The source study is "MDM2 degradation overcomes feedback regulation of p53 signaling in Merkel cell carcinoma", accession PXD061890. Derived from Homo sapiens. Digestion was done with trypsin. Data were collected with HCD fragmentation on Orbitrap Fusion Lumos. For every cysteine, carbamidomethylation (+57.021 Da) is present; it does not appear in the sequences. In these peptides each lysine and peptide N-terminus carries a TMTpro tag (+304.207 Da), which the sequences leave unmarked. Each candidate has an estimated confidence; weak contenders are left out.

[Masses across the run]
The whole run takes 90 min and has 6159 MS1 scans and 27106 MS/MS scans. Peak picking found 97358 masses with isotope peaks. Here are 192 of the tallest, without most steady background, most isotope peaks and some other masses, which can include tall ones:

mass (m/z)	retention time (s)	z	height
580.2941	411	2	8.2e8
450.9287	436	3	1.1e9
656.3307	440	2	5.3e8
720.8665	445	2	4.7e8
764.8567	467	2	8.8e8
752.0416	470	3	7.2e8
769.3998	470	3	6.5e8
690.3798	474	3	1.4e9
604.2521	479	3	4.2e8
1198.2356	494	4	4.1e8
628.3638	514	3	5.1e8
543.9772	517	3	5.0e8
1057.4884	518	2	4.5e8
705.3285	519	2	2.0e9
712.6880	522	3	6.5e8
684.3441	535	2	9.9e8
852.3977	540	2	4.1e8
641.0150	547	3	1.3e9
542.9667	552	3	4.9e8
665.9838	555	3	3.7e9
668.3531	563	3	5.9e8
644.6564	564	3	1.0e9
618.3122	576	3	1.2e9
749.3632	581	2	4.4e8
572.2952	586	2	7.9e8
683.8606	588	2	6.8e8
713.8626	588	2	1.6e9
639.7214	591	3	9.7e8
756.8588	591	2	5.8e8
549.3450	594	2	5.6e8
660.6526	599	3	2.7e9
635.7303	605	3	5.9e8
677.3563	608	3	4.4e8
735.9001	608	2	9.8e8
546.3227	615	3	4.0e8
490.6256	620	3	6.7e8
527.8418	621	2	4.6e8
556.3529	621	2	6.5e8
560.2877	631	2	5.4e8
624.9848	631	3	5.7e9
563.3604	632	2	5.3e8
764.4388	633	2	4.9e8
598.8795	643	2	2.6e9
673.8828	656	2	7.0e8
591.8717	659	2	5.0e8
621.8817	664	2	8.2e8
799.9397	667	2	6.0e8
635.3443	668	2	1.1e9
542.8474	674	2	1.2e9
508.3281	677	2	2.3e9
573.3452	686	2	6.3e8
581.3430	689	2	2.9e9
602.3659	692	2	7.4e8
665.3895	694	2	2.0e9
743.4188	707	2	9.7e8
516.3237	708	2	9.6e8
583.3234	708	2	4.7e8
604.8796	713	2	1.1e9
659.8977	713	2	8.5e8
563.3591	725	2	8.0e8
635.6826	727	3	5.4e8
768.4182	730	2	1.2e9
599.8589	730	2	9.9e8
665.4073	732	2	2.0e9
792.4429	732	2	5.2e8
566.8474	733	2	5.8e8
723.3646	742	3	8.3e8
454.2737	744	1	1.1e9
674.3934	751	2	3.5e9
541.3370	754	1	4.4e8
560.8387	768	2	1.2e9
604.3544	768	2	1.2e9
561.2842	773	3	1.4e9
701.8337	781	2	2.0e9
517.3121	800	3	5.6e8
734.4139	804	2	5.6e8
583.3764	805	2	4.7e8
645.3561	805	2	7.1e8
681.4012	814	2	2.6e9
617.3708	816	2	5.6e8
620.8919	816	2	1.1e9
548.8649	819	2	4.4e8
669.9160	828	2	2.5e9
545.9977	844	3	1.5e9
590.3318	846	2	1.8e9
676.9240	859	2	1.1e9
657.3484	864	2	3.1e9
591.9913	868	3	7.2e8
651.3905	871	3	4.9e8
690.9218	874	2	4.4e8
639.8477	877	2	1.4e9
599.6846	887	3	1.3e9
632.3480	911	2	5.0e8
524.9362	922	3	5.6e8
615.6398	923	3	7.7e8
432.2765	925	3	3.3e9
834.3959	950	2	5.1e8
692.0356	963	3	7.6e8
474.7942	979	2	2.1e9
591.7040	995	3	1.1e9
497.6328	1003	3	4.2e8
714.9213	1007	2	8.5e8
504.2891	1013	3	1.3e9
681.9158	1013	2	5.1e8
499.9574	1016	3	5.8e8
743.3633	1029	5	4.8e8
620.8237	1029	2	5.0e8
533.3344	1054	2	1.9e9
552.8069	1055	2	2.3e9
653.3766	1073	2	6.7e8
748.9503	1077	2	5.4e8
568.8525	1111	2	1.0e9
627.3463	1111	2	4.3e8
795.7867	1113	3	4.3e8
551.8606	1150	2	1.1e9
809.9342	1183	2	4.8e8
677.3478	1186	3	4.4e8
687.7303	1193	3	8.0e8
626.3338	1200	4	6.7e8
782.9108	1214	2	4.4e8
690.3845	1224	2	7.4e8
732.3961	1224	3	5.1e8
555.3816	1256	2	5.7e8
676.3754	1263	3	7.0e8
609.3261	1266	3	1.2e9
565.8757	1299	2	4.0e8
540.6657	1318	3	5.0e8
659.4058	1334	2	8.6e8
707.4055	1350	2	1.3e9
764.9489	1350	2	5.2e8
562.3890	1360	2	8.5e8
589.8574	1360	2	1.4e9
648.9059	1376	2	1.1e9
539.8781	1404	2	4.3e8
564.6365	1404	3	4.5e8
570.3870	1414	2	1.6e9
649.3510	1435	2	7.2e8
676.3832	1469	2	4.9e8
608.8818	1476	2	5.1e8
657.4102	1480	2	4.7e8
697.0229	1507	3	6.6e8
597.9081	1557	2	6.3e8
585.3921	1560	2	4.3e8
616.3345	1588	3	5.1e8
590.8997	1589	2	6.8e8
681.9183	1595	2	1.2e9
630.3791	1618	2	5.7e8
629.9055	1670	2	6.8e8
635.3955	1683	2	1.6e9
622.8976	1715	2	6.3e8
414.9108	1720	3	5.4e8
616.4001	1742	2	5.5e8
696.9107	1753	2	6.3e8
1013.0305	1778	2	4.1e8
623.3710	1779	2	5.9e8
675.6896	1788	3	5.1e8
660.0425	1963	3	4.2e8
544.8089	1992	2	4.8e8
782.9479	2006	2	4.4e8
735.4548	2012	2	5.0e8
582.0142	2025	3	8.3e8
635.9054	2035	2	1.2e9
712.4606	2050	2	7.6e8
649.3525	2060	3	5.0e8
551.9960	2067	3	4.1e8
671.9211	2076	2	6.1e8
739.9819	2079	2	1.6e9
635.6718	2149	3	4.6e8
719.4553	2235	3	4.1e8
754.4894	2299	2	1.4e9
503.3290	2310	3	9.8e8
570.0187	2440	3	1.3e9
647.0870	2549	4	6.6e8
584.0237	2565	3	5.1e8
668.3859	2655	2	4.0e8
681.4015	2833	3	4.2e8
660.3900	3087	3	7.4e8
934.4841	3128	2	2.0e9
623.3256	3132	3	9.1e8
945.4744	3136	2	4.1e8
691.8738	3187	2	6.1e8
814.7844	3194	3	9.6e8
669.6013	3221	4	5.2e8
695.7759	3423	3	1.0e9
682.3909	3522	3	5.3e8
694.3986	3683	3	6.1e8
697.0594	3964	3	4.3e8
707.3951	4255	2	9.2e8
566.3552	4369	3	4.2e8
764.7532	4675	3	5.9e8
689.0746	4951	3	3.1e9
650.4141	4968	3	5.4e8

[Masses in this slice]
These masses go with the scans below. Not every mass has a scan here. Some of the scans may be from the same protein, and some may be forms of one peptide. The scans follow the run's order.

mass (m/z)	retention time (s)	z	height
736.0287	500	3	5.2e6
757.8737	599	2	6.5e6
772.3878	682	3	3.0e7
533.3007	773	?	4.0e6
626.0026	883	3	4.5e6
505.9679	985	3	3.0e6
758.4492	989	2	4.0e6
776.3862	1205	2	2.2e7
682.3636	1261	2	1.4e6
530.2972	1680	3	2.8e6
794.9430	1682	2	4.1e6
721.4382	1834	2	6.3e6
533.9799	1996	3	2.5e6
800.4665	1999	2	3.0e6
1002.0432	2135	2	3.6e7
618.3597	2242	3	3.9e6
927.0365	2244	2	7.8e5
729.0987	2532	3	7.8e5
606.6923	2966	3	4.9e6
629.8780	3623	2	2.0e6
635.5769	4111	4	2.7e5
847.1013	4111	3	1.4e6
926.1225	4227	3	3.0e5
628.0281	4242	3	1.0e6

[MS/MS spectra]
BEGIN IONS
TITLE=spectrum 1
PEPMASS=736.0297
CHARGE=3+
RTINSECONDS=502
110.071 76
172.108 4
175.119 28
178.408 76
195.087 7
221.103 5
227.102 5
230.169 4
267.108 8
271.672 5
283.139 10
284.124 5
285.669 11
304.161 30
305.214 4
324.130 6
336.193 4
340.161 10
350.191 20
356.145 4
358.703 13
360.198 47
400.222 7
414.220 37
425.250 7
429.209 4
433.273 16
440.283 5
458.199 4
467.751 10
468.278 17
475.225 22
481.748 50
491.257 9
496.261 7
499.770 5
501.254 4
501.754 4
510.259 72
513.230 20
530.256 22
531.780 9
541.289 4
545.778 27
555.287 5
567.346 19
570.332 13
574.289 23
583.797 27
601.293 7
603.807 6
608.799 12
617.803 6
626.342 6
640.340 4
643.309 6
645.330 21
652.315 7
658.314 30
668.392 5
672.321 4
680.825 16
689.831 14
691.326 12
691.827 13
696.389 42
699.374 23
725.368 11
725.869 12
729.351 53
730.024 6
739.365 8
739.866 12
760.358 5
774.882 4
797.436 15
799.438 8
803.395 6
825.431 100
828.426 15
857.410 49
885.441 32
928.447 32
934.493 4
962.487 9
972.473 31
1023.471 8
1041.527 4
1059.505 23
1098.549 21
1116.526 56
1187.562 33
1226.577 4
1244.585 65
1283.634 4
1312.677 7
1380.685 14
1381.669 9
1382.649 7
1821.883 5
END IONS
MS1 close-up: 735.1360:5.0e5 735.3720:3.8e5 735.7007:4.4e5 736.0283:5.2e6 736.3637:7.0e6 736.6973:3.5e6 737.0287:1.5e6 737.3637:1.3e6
What each peak is: Imm-H (110.071); y1 (175.119); internal HG (195.087); internal PE (227.102); internal EH (267.108); y2 (304.161); whole tag (305.214); internal EHG (324.130); internal PEE (356.145); a1 (440.283); b1 (468.278); b5^2+ (481.748); b6-H2O^2+ (501.254); b6-H2O^2+ isotope (501.754); b6^2+ (510.259); y4-NH3 (513.230); y4 (530.256); b7^2+ (545.778); b2 (567.346); b8^2+ (574.289); y5 (601.293); b9-H2O^2+ (608.799); b9^2+ (617.803); b10-H2O^2+ (652.315); y6 (658.314); a3 (668.392); b11-H2O^2+ (680.825); b11^2+ (689.831); y15^2+ (691.326); y15^2+ isotope (691.827); b3 (696.389); y7 (729.351); prec-H2O^3+ (730.024); b12^2+ (739.365); b12^2+ isotope (739.866); b13^2+ (774.882); a4 (797.436); b14^2+ (803.395); b4 (825.431); y8 (828.426); y9 (885.441); a5 (934.493); b5 (962.487); y10 (972.473); y11 (1059.505); y12 (1116.526); y13 (1187.562); y14-H2O (1226.577); y14 (1244.585)
Putative peptide: YVEEHGAGSSGVAGAPEER - 99%

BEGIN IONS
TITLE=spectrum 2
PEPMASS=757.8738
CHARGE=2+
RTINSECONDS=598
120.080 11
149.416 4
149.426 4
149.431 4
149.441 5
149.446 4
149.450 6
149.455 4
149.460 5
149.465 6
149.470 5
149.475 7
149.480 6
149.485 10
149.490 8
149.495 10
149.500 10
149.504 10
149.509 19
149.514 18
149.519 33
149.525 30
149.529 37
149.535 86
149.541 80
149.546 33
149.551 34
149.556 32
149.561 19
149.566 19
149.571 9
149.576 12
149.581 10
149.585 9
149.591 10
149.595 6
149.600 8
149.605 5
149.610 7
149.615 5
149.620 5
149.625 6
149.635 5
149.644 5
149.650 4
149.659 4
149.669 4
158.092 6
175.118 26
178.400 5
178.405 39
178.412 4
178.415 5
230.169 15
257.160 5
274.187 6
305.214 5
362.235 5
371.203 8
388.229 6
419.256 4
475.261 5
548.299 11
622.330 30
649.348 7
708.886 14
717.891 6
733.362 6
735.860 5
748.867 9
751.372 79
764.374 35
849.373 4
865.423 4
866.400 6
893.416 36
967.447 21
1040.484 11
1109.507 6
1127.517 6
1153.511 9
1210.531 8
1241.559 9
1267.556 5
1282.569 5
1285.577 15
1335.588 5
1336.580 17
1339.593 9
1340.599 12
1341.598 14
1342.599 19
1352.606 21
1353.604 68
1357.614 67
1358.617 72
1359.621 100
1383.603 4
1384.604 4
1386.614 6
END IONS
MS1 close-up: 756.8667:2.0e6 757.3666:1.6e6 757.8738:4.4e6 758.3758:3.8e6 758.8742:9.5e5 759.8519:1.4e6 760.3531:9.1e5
What each peak is: Imm-F (120.080); y1-NH3 (158.092); y1 (175.118); y2-NH3 (257.160); y2 (274.187); whole tag (305.214); b1 (362.235); y3-NH3 (371.203); y3 (388.229); b2 (419.256); y4 (475.261); b3 (548.299); y5 (622.330); b4 (649.348); y6-H2O (733.362); prec-H2O^2+ (748.867); y6 (751.372); b5 (764.374); y7-NH3 (849.373); a6 (865.423); y7 (866.400); b6 (893.416); y8 (967.447); b7 (1040.484); b8-H2O (1109.507); b8 (1127.517); y10 (1153.511); b9 (1241.559)
Putative peptide: GGETDEFSNVR - 99%

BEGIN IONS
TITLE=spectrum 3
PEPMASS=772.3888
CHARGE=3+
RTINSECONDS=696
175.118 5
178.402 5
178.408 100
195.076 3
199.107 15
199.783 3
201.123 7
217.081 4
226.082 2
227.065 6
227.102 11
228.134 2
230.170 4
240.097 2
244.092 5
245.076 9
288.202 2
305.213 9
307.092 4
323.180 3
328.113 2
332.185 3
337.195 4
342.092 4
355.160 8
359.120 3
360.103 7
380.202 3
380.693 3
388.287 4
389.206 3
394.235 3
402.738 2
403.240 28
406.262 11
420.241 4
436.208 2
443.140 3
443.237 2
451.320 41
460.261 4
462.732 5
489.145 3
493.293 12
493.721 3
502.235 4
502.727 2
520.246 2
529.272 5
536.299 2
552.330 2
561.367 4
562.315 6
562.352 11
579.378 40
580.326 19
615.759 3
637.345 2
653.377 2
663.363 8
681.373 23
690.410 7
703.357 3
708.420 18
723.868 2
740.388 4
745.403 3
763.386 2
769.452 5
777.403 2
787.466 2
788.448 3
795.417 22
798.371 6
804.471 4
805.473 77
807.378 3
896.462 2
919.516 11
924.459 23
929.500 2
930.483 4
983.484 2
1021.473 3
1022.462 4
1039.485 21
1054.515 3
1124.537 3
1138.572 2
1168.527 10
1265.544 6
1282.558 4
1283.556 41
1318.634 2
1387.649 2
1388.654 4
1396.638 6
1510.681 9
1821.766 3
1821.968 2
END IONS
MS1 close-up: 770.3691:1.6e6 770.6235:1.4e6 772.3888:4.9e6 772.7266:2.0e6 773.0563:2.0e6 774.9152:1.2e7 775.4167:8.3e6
What each peak is: internal PE-CO (199.107); internal ED-CO (217.081); internal NE-H2O (226.082); internal ED-H2O (227.065); internal PE (227.102); internal LN (228.134); internal NE (244.092); internal ED (245.076); whole tag (305.213); internal DED-H2O (342.092); internal PEQ (355.160); internal NED (359.120); internal DED (360.103); y4-H2O^2+ (394.235); y4^2+ (403.240); b1 (406.262); y1 (451.320); y5^2+ (460.261); internal EDED (489.145); b2 (493.293); a3 (552.330); y2-H2O (561.367); b3-H2O (562.315); y2-NH3 (562.352); y2 (579.378); b3 (580.326); a4 (653.377); b4-H2O (663.363); b4 (681.373); y3-H2O (690.410); y3 (708.420); b5-H2O (777.403); y4-H2O (787.466); y4-NH3 (788.448); b5 (795.417); y4 (805.473); a6 (896.462); y5 (919.516); b6 (924.459); b7-H2O (1021.473); b7-NH3 (1022.462); b7 (1039.485); b8 (1168.527); b9-H2O (1265.544); b9 (1283.556); b10 (1396.638); b11 (1510.681)
Putative peptide: TSSTNEDEDLNPEQK - 99%

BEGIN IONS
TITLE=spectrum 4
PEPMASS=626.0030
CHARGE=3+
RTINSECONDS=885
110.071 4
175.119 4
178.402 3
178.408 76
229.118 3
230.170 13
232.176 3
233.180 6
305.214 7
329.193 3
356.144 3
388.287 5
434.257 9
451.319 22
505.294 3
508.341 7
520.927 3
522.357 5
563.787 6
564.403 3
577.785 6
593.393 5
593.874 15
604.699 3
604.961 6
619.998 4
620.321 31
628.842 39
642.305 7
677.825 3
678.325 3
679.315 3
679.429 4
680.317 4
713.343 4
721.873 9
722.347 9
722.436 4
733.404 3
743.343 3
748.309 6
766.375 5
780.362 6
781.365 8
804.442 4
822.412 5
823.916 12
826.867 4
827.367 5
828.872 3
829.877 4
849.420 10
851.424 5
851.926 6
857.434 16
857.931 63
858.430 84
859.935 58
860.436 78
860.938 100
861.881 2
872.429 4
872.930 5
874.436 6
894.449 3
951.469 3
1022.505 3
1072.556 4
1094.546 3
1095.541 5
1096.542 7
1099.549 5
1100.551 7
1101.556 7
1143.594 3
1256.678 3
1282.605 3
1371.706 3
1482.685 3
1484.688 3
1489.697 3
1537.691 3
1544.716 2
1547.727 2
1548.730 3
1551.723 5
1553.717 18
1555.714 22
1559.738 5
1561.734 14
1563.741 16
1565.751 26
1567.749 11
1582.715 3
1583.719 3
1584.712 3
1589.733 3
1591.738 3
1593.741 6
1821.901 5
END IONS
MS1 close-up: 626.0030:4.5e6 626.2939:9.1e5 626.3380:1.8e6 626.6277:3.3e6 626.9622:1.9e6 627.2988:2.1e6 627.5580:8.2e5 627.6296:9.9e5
What each peak is: whole tag (305.214); b1 (434.257); y1 (451.319); b2 (505.294); y2 (522.357); y8-NH3^2+ (563.787); y3 (593.393); prec-H2O^3+ (619.998); b3 (620.321); y9^2+ (628.842); y11^2+ (721.873); y4 (722.436); b4 (733.404); b5 (804.442); y7 (1072.556); y8 (1143.594); y9 (1256.678); y10 (1371.706)
Putative peptide: EADLAAQEEAAK with a sodium ion in place of a proton (+21.982 Da) (unlocalised) - 40%

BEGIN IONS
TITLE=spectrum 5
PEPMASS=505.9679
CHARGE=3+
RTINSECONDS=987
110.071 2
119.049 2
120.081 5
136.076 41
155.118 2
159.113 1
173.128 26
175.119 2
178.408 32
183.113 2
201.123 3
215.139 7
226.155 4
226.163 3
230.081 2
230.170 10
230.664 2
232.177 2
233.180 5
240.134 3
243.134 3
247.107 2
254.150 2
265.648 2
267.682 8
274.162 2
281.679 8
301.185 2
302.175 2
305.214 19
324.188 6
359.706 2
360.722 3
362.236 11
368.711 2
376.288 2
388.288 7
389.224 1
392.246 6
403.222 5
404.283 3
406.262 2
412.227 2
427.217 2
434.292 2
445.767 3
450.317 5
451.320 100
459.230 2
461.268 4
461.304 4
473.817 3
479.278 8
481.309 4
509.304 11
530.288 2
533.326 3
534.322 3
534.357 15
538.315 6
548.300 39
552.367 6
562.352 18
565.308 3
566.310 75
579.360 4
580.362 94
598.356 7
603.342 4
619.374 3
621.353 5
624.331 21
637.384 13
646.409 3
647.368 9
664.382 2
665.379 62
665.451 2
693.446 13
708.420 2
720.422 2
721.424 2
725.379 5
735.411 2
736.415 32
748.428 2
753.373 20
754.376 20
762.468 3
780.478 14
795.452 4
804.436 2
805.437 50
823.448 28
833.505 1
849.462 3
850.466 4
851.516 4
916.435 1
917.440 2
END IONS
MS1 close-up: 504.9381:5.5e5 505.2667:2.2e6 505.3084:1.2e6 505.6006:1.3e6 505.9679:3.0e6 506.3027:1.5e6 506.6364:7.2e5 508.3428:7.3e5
What each peak is: internal SL-CO (173.128); internal SL-H2O (183.113); internal SL (201.123); internal LE-CO (215.139); y1^2+ (226.163); internal LE (243.134); y2-H2O^2+ (281.679); whole tag (305.214); b1 (392.246); y1-NH3 (434.292); y1 (451.320); b2-H2O (461.268); b2 (479.278); a3 (538.315); b3-H2O (548.300); y2-H2O (562.352); b3 (566.310); y2 (580.362); a4 (637.384); b4-H2O (647.368); b4 (665.379); y3 (693.446); a5 (708.420); b5 (736.415); y4-H2O (762.468); y4 (780.478); a6 (795.452); b6-H2O (805.437); b6 (823.448); y5-H2O (833.505); y5 (851.516)
Putative peptide: SSSVASLEK - 99%

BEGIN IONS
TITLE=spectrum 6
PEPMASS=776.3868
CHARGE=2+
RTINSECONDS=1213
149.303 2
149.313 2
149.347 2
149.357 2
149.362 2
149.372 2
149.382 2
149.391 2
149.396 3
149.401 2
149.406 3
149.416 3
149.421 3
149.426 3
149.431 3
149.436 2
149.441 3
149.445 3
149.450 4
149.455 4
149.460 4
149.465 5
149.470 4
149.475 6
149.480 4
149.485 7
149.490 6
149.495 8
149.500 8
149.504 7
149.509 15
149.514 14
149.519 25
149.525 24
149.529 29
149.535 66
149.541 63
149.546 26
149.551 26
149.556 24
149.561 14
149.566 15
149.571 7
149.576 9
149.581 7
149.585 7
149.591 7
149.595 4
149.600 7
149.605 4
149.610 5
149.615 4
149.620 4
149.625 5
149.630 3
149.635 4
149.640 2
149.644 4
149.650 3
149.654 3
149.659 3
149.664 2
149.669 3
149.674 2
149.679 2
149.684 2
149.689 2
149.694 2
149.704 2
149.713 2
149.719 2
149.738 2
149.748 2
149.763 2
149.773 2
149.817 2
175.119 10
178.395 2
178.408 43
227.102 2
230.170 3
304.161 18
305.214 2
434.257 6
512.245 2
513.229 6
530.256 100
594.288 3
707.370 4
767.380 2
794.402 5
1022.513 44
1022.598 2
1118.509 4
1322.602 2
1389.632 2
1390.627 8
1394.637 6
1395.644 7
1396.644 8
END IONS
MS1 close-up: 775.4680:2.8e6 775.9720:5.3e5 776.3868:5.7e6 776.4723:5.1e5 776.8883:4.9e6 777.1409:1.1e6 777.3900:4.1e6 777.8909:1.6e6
What each peak is: y1 (175.119); y2 (304.161); whole tag (305.214); b1 (434.257); y4-H2O (512.245); y4-NH3 (513.229); y4 (530.256); b2 (594.288); b3 (707.370); prec-H2O^2+ (767.380); b4 (794.402); b6 (1022.513); y9 (1118.509)
Putative peptide: ECLSLDPEER - 99%

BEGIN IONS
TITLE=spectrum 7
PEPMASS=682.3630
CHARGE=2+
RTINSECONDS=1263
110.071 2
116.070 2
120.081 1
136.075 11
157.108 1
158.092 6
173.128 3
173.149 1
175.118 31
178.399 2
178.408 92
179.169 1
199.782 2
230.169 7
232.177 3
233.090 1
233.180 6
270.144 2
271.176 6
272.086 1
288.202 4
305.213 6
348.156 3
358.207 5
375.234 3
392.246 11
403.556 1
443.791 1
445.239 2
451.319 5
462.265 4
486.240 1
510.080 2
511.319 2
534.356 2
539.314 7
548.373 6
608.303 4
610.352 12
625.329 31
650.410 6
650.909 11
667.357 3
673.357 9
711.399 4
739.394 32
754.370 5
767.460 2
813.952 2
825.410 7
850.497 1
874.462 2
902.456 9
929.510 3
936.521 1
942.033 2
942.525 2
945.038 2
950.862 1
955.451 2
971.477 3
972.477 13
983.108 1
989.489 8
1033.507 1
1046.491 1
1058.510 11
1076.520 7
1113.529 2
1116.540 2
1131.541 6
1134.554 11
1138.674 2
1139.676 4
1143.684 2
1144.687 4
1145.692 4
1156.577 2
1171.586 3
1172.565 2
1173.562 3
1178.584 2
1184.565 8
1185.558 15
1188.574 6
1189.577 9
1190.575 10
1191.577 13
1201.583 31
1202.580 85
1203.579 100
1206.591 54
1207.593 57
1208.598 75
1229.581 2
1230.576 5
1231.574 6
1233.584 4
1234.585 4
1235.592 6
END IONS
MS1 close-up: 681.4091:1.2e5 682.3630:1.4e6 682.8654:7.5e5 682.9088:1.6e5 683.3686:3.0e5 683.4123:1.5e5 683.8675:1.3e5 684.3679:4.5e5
What each peak is: Imm-F (120.081); Imm-Y (136.075); y1-H2O (157.108); y1-NH3 (158.092); y1 (175.118); y2-NH3 (271.176); y2 (288.202); whole tag (305.213); internal FAE (348.156); y3-NH3 (358.207); y3 (375.234); b1 (392.246); y4-NH3 (445.239); y4 (462.265); a2 (511.319); b2 (539.314); y5-NH3 (608.303); b3 (610.352); y5 (625.329); prec-H2O^2+ (673.357); a4 (711.399); b4 (739.394); y6 (754.370); y7 (825.410); a5 (874.462); b5 (902.456); y8-NH3 (955.451); b6-H2O (971.477); y8 (972.477); b6 (989.489); b7-H2O (1058.510); b7 (1076.520); b8-H2O (1171.586)
Putative peptide: SFAEYSSLR - 99%

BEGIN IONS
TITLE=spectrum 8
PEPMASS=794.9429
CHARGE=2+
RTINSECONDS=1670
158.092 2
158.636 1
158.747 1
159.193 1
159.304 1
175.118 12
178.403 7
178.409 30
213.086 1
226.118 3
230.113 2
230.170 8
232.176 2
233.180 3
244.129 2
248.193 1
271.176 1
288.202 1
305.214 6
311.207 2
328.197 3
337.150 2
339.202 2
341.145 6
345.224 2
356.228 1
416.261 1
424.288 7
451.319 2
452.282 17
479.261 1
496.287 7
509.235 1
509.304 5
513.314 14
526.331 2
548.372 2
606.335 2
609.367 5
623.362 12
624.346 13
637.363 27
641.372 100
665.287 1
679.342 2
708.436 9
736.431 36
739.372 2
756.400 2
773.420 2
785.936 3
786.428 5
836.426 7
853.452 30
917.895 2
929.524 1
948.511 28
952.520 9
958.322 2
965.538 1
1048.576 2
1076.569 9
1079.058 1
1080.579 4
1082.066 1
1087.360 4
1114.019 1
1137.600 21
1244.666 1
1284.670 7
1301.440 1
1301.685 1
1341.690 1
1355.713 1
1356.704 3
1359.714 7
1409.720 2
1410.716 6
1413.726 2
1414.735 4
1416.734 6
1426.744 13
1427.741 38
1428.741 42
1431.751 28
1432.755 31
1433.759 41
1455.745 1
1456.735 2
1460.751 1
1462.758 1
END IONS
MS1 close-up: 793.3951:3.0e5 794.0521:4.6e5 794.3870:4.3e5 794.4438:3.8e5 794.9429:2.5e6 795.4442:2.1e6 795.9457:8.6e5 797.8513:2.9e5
What each peak is: y1-NH3 (158.092); y1 (175.118); internal PD (213.086); internal QP (226.118); y2-NH3 (271.176); y2 (288.202); whole tag (305.214); y3-NH3 (328.197); internal PAGL (339.202); internal PDQ (341.145); y3 (345.224); y4 (416.261); a1 (424.288); b1 (452.282); y5-NH3 (496.287); internal PDQPA (509.235); b2 (509.304); y5 (513.314); a3 (609.367); y6-NH3 (624.346); b3 (637.363); y6 (641.372); a4 (708.436); b4 (736.431); y7-NH3 (739.372); y7 (756.400); prec-H2O^2+ (785.936); prec-NH3^2+ (786.428); y8-NH3 (836.426); y8 (853.452); b6 (948.511); y9 (952.520); a7 (1048.576); b7 (1076.569); y10 (1080.579); y11 (1137.600); b9 (1244.666); b10 (1301.685)
Putative peptide: FGQVPDQPAGLR - 99%

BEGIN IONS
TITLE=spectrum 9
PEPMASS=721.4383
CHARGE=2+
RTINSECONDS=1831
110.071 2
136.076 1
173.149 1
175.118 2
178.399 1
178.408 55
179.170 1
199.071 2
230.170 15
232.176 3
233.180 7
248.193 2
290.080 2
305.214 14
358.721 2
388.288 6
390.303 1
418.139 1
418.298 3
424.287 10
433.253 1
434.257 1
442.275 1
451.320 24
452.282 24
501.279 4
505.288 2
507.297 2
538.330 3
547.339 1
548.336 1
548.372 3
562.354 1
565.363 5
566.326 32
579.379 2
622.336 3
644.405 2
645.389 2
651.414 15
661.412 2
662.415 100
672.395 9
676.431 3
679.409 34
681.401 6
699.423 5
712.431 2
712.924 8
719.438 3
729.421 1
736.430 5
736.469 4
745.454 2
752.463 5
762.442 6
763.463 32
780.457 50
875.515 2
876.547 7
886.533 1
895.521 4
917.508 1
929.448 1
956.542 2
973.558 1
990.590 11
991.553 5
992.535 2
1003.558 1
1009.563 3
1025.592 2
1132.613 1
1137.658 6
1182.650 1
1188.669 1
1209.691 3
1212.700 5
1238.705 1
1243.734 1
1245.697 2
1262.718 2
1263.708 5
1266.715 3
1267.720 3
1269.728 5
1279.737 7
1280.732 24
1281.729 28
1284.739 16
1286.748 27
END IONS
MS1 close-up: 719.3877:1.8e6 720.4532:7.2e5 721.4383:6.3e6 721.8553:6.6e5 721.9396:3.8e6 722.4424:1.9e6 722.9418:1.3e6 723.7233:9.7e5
What each peak is: whole tag (305.214); a1 (424.287); y1 (451.320); b1 (452.282); a2 (538.330); y2-NH3 (548.336); y2 (565.363); b2 (566.326); y3-H2O (644.405); y3-NH3 (645.389); a3 (651.414); y3 (662.415); b3 (679.409); prec-H2O^2+ (712.431); prec-NH3^2+ (712.924); y4-H2O (745.454); a4 (752.463); b4-H2O (762.442); y4 (763.463); b4 (780.457); y5 (876.547); y6 (990.590); b6 (991.553)
Putative peptide: FNITPNK - 99%

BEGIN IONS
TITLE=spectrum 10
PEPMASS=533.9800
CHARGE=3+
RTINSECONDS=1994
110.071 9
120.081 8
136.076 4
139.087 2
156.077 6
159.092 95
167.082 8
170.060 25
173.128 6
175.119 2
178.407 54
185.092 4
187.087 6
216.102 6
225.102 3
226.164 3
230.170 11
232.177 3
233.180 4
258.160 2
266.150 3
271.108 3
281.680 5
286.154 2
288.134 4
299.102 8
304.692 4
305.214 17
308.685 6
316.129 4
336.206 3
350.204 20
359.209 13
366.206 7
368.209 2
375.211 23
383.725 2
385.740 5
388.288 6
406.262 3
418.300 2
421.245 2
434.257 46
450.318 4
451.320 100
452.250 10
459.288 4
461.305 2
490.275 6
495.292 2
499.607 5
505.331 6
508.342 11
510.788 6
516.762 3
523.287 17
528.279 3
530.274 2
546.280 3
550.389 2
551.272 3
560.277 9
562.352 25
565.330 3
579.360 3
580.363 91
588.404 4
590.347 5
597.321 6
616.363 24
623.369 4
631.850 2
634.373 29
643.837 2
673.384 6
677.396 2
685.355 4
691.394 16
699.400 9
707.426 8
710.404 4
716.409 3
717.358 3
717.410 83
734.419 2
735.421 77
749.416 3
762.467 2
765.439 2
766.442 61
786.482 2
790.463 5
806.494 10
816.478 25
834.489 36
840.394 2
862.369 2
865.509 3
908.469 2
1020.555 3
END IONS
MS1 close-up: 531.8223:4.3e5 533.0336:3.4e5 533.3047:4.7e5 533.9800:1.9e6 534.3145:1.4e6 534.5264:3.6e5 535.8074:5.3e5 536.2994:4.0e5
What each peak is: Imm-W (159.092); y1^2+ (226.164); internal VW-CO (258.160); y2-H2O^2+ (281.680); internal VW (286.154); internal WE-CO (288.134); whole tag (305.214); internal WE (316.129); y3-NH3^2+ (375.211); y3^2+ (383.725); a1 (406.262); b1 (434.257); y1 (451.320); a2 (505.331); y2-H2O (562.352); y2 (580.363); b3-H2O (616.363); b3 (634.373); a4 (707.426); b4-H2O (717.410); b4 (735.421); y3-NH3 (749.416); y3 (766.442); a5 (806.494); b5-H2O (816.478); b5 (834.489); y4 (865.509)
Putative peptide: EVTTVWEK - 99%

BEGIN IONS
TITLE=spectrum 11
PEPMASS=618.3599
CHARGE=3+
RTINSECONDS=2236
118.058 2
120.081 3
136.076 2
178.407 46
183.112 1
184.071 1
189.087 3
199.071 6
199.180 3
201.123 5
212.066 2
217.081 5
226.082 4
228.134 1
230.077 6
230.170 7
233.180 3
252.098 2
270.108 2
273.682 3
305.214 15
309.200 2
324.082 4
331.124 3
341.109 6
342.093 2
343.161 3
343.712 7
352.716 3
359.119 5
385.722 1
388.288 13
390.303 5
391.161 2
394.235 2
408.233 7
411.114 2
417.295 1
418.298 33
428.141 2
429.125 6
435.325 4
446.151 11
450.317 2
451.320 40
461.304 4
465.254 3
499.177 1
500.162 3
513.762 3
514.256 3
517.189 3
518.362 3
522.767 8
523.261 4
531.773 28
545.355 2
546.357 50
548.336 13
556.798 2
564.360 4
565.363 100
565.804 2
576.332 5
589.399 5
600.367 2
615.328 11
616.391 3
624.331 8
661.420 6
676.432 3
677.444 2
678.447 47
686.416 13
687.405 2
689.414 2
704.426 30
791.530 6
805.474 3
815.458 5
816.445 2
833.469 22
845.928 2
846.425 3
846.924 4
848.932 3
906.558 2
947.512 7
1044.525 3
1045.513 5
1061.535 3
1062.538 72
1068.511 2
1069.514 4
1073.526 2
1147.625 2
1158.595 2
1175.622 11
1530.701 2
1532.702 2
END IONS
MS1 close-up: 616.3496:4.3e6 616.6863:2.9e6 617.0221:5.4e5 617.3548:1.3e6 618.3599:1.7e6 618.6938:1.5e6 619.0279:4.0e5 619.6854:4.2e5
What each peak is: internal SE-CO (189.087); internal SE-H2O (199.071); internal SE (217.081); internal LN (228.134); internal ND (230.077); whole tag (305.214); internal SEN (331.124); internal END-H2O (341.109); internal NDL (343.161); internal END (359.119); a1 (390.303); b1 (418.298); internal SEND (446.151); y1 (451.320); a2 (518.362); b2 (546.357); y2-NH3 (548.336); y2 (565.363); a3 (589.399); b3-NH3 (600.367); y3-NH3 (661.420); a4 (676.432); y3 (678.447); b4-H2O (686.416); b4-NH3 (687.405); b4 (704.426); y4 (791.530); a5 (805.474); b5-H2O (815.458); b5-NH3 (816.445); b5 (833.469); y5 (906.558); b6 (947.512); b7-H2O (1044.525); b7-NH3 (1045.513); b7 (1062.538); a8 (1147.625); b8-NH3 (1158.595); b8 (1175.622)
Putative peptide: LQASENDLLNK - 99%

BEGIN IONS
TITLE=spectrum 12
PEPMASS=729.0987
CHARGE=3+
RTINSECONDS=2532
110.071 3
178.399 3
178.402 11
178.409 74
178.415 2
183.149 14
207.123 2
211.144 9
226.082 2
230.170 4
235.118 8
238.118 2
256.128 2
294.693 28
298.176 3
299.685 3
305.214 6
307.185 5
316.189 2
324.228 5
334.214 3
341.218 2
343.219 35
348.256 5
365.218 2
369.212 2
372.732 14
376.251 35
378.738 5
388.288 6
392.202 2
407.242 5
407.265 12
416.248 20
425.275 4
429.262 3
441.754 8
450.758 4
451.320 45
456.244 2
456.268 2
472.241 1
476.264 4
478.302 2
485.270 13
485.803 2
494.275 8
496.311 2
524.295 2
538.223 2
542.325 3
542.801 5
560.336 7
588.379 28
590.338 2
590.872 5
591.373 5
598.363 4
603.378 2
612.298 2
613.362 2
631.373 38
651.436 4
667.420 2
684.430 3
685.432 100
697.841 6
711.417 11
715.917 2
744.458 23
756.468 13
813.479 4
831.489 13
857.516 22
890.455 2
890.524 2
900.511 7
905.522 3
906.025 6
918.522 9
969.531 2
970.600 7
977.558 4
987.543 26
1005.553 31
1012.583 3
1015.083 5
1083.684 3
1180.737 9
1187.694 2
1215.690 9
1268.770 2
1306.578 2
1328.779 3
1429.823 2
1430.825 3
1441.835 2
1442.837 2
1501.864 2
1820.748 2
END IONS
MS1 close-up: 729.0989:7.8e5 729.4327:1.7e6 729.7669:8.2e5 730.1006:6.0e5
What each peak is: Imm-H (110.071); internal PL-CO (183.149); internal PH-CO (207.123); internal PL (211.144); internal PH (235.118); internal PSA-H2O (238.118); internal PSA (256.128); y2^2+ (294.693); internal SPL (298.176); whole tag (305.214); internal PLL (324.228); y3^2+ (343.219); a1 (348.256); internal PSAL (369.212); b1 (376.251); y4^2+ (378.738); internal PLLT (425.275); y5^2+ (429.262); y1 (451.320); internal PSALS (456.244); y6^2+ (485.803); internal PLLTA (496.311); b3-H2O (542.325); b3 (560.336); y2 (588.379); y8^2+ (590.872); y8^2+ isotope (591.373); a4 (603.378); b4-H2O (613.362); b4 (631.373); y3-H2O (667.420); y3 (685.432); b5 (744.458); y4 (756.468); y13^2+ (813.479); b6 (831.489); y5 (857.516); a7 (890.524); b7-H2O (900.511); y15^2+ (905.522); y15^2+ isotope (906.025); b7 (918.522); y6 (970.600); a8 (977.558); b8-H2O (987.543); b8 (1005.553); y7 (1083.684); y8 (1180.737); a10 (1187.694); b10 (1215.690); b11 (1328.779); b12 (1429.823); b12 isotope (1430.825); y11 (1441.835); y11 isotope (1442.837)
Putative peptide: APSALSSSPLLTAPHK - 99%

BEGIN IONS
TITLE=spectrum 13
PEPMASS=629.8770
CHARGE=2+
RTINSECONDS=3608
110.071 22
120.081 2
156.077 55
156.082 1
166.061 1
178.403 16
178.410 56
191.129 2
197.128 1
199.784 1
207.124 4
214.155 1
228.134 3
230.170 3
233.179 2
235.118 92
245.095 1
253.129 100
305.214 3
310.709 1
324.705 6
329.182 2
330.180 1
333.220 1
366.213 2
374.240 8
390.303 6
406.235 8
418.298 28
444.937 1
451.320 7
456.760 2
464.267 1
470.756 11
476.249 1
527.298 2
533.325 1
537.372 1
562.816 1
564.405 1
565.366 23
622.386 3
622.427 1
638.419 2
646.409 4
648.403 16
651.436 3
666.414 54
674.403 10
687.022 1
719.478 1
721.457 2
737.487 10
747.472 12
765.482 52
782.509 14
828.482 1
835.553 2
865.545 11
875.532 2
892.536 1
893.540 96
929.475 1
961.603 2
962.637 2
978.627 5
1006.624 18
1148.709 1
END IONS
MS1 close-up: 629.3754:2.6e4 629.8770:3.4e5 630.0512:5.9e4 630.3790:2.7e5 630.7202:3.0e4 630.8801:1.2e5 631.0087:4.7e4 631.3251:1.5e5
What each peak is: Imm-H (110.071); Imm-F (120.081); y1 (156.077); internal VQ (228.134); y2-H2O (235.118); y2 (253.129); whole tag (305.214); internal TVQ (329.182); y3 (366.213); a1 (390.303); b1 (418.298); internal FTVQ (476.249); a2 (537.372); b2 (565.366); a3 (638.419); b3-H2O (648.403); b3 (666.414); a4 (737.487); b4-H2O (747.472); b4 (765.482); a5 (865.545); b5-H2O (875.532); b5 (893.540); a6 (978.627); b6 (1006.624)
Putative peptide: LFTVQIPH - 99%

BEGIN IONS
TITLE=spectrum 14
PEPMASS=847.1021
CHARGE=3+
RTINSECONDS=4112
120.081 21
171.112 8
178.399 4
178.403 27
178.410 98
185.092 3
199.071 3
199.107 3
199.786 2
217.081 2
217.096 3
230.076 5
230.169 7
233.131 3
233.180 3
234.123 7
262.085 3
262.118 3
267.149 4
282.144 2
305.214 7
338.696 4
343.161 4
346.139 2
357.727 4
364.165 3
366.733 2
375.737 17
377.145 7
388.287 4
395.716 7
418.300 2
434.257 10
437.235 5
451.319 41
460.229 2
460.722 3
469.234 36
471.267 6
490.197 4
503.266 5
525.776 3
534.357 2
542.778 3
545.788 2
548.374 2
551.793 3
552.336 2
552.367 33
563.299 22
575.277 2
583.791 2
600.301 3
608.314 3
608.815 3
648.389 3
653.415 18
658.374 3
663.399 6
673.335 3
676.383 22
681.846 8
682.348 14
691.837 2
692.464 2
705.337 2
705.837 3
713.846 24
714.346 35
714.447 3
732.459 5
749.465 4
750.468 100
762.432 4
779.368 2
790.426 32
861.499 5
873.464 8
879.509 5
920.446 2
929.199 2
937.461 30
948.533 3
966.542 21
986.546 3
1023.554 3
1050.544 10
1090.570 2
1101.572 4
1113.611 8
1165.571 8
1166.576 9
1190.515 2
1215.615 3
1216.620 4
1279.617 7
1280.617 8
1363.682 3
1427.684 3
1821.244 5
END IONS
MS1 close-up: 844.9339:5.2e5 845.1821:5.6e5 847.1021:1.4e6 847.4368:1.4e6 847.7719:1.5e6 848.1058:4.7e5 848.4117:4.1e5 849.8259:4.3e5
What each peak is: Imm-F (120.081); internal PT-CO (171.112); internal SE-H2O (199.071); internal PT (199.107); internal SE (217.081); internal DN (230.076); internal NF-CO (234.123); internal NM[Oxidation] (262.085); internal NF (262.118); whole tag (305.214); internal IDN (343.161); y4-H2O^2+ (366.733); y4^2+ (375.737); internal DNF (377.145); b1 (434.257); y1 (451.319); internal NM[Oxidation]ID (490.197); y2-H2O (534.357); y2 (552.367); b2 (563.299); a3 (648.389); y3 (653.415); b3-H2O (658.374); b3 (676.383); y4-H2O (732.459); y4 (750.468); a4 (762.432); b4 (790.426); y5-H2O (861.499); b5-CH4SO (873.464); y5 (879.509); b5 (937.461); y6-H2O (948.533); y6 (966.542); b6-CH4SO (986.546); b6 (1050.544); b7-CH4SO (1101.572); y7 (1113.611); b7 (1165.571); b7 isotope (1166.576); b8-CH4SO (1215.615); b8-CH4SO isotope (1216.620); b8 (1279.617); b8 isotope (1280.617)
Putative peptide: EELNM[Oxidation]IDNFFSEPTTK - 99%

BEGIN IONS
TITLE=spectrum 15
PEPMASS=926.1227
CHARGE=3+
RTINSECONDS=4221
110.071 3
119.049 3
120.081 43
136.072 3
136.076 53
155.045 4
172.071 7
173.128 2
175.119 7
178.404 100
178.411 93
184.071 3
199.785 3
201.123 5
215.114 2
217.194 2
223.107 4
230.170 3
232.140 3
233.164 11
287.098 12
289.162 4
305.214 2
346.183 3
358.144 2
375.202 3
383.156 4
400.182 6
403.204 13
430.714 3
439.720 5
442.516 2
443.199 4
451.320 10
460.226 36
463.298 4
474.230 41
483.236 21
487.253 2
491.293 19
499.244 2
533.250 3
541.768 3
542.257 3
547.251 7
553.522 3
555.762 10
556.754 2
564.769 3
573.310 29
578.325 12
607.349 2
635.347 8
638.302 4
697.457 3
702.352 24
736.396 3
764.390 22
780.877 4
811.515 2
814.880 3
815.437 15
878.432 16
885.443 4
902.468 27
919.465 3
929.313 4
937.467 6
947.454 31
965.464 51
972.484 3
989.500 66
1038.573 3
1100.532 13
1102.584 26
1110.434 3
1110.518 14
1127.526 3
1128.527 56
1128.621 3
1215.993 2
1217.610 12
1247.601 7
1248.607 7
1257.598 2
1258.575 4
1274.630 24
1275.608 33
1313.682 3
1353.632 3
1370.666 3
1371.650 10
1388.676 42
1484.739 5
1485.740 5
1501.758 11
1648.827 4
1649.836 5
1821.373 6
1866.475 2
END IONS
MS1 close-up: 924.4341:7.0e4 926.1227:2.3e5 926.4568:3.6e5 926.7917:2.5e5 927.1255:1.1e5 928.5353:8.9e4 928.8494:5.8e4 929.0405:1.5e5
What each peak is: Imm-F (120.081); Imm-Y (136.076); internal NG (172.071); internal IS-CO (173.128); y1 (175.119); internal IS (201.123); y2-NH3 (215.114); y2 (232.140); internal NGD (287.098); y3 (289.162); whole tag (305.214); y4 (346.183); internal FIN (375.202); internal INGD (400.182); y5 (403.204); y6-NH3 (443.199); y6 (460.226); a1 (463.298); b1 (491.293); y7 (573.310); b2 (578.325); a3 (607.349); b3 (635.347); y8 (702.352); a4 (736.396); b4 (764.390); y9 (815.437); b5 (878.432); y10-NH3 (885.443); y10 (902.468); a6 (937.467); b6-H2O (947.454); b6 (965.464); y11 (989.500); a7 (1100.532); y12 (1102.584); b7-H2O (1110.518); b7 (1128.527); y13 (1217.610); b8-NH3 (1258.575); y14 (1274.630); b9-H2O (1370.666); b9-NH3 (1371.650); b9 (1388.676); y16 (1501.758); y17 (1648.827); y17 isotope (1649.836)
Putative peptide: WSGENSYFINGDISSLELGGGGGR - 99%

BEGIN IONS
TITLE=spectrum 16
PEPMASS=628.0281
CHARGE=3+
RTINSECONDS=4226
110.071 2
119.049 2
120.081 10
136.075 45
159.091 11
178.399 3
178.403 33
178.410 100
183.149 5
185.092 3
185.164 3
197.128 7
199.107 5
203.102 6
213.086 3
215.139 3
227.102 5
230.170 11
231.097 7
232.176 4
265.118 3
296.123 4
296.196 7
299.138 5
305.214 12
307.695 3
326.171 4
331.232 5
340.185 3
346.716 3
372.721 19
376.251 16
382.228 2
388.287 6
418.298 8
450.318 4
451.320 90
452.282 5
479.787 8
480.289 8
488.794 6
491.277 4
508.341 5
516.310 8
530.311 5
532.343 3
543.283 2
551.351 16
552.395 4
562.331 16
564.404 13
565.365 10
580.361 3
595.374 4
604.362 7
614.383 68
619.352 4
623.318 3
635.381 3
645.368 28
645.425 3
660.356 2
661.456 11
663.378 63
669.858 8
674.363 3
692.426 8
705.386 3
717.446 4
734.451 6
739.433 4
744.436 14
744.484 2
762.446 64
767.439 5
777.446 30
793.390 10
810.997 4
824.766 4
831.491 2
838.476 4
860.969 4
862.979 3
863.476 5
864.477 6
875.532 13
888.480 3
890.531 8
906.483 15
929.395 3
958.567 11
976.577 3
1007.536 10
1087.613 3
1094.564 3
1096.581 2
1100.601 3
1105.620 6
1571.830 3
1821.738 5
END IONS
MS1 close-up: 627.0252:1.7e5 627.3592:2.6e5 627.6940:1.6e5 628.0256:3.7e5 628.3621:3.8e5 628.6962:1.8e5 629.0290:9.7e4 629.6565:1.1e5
What each peak is: Imm-Y (136.075); Imm-W (159.091); internal LT-H2O (197.128); internal TE-CO (203.102); internal TE-H2O (213.086); internal LT (215.139); internal TE (231.097); whole tag (305.214); y2^2+ (307.695); b1 (376.251); y1 (451.320); b2 (562.331); y2 (614.383); a3 (635.381); b3-H2O (645.368); b3 (663.378); a4 (734.451); b4-H2O (744.436); b4 (762.446); y3 (777.446); b5 (875.532); y4-H2O (888.480); y4 (906.483); b6-H2O (958.567); b6 (976.577); y5 (1007.536); b7-H2O (1087.613); b7 (1105.620)
Putative peptide: AWTVLTEYYK - 99%

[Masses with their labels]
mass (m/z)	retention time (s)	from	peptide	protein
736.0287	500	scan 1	YVEEHGAGSSGVAGAPEER	CIC
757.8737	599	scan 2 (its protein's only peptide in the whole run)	GGETDEFSNVR	ACBD5 (rests on one peptide)
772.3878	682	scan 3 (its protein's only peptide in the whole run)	TSSTNEDEDLNPEQK	TCF12 (rests on one peptide)
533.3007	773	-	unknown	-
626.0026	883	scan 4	EADLAAQEEAAK and a sodium ion in place of a proton (+21.982 Da), position not fixed by the fragments (only a guess)	MRPL11, if the peptide is right
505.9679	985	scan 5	SSSVASLEK	CIC
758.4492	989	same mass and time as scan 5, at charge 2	SSSVASLEK	CIC
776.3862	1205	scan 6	ECLSLDPEER	NCOA7
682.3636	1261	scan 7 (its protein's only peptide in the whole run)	SFAEYSSLR	ZNF410 (rests on one peptide)
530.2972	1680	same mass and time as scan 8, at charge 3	FGQVPDQPAGLR	PREB
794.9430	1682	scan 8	FGQVPDQPAGLR	PREB
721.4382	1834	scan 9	FNITPNK	NCOA7
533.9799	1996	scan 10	EVTTVWEK	TBC1D1
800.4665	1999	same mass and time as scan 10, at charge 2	EVTTVWEK	TBC1D1
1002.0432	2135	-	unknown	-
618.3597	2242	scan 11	LQASENDLLNK	TBC1D1
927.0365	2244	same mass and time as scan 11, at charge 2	LQASENDLLNK	TBC1D1
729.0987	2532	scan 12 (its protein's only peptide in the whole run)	APSALSSSPLLTAPHK	CREB3L2 (rests on one peptide)
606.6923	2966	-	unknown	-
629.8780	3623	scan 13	LFTVQIPH	PREB
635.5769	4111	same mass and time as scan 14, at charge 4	EELNM[Oxidation]IDNFFSEPTTK	NCOA7
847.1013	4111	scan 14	EELNM[Oxidation]IDNFFSEPTTK	NCOA7
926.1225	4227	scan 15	WSGENSYFINGDISSLELGGGGGR	NCOA7
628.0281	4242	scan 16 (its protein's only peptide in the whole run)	AWTVLTEYYK	PAPSS1 (rests on one peptide)

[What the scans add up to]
- Scans 1 and 5: 2 peptides of Protein capicua homolog (CIC, Q96RK0). These scans cover residues 122-140 and 454-462 of its 2517 residues.
- Scans 6, 9, 14 and 15: 4 peptides of Nuclear receptor coactivator 7 (NCOA7, Q8NI08). These scans cover residues 131-137, 438-447, 730-745 and 877-900 of its 942 residues.
- Scans 8 and 13: 2 peptides of Guanine nucleotide-exchange factor SEC12 (PREB, Q9HCU5). These scans cover residues 252-271 of its 417 residues.
- Scans 10 and 11: 2 peptides of TBC1 domain family member 1 (TBC1D1, Q86TI0). These scans cover residues 744-754 and 769-776 of its 1168 residues.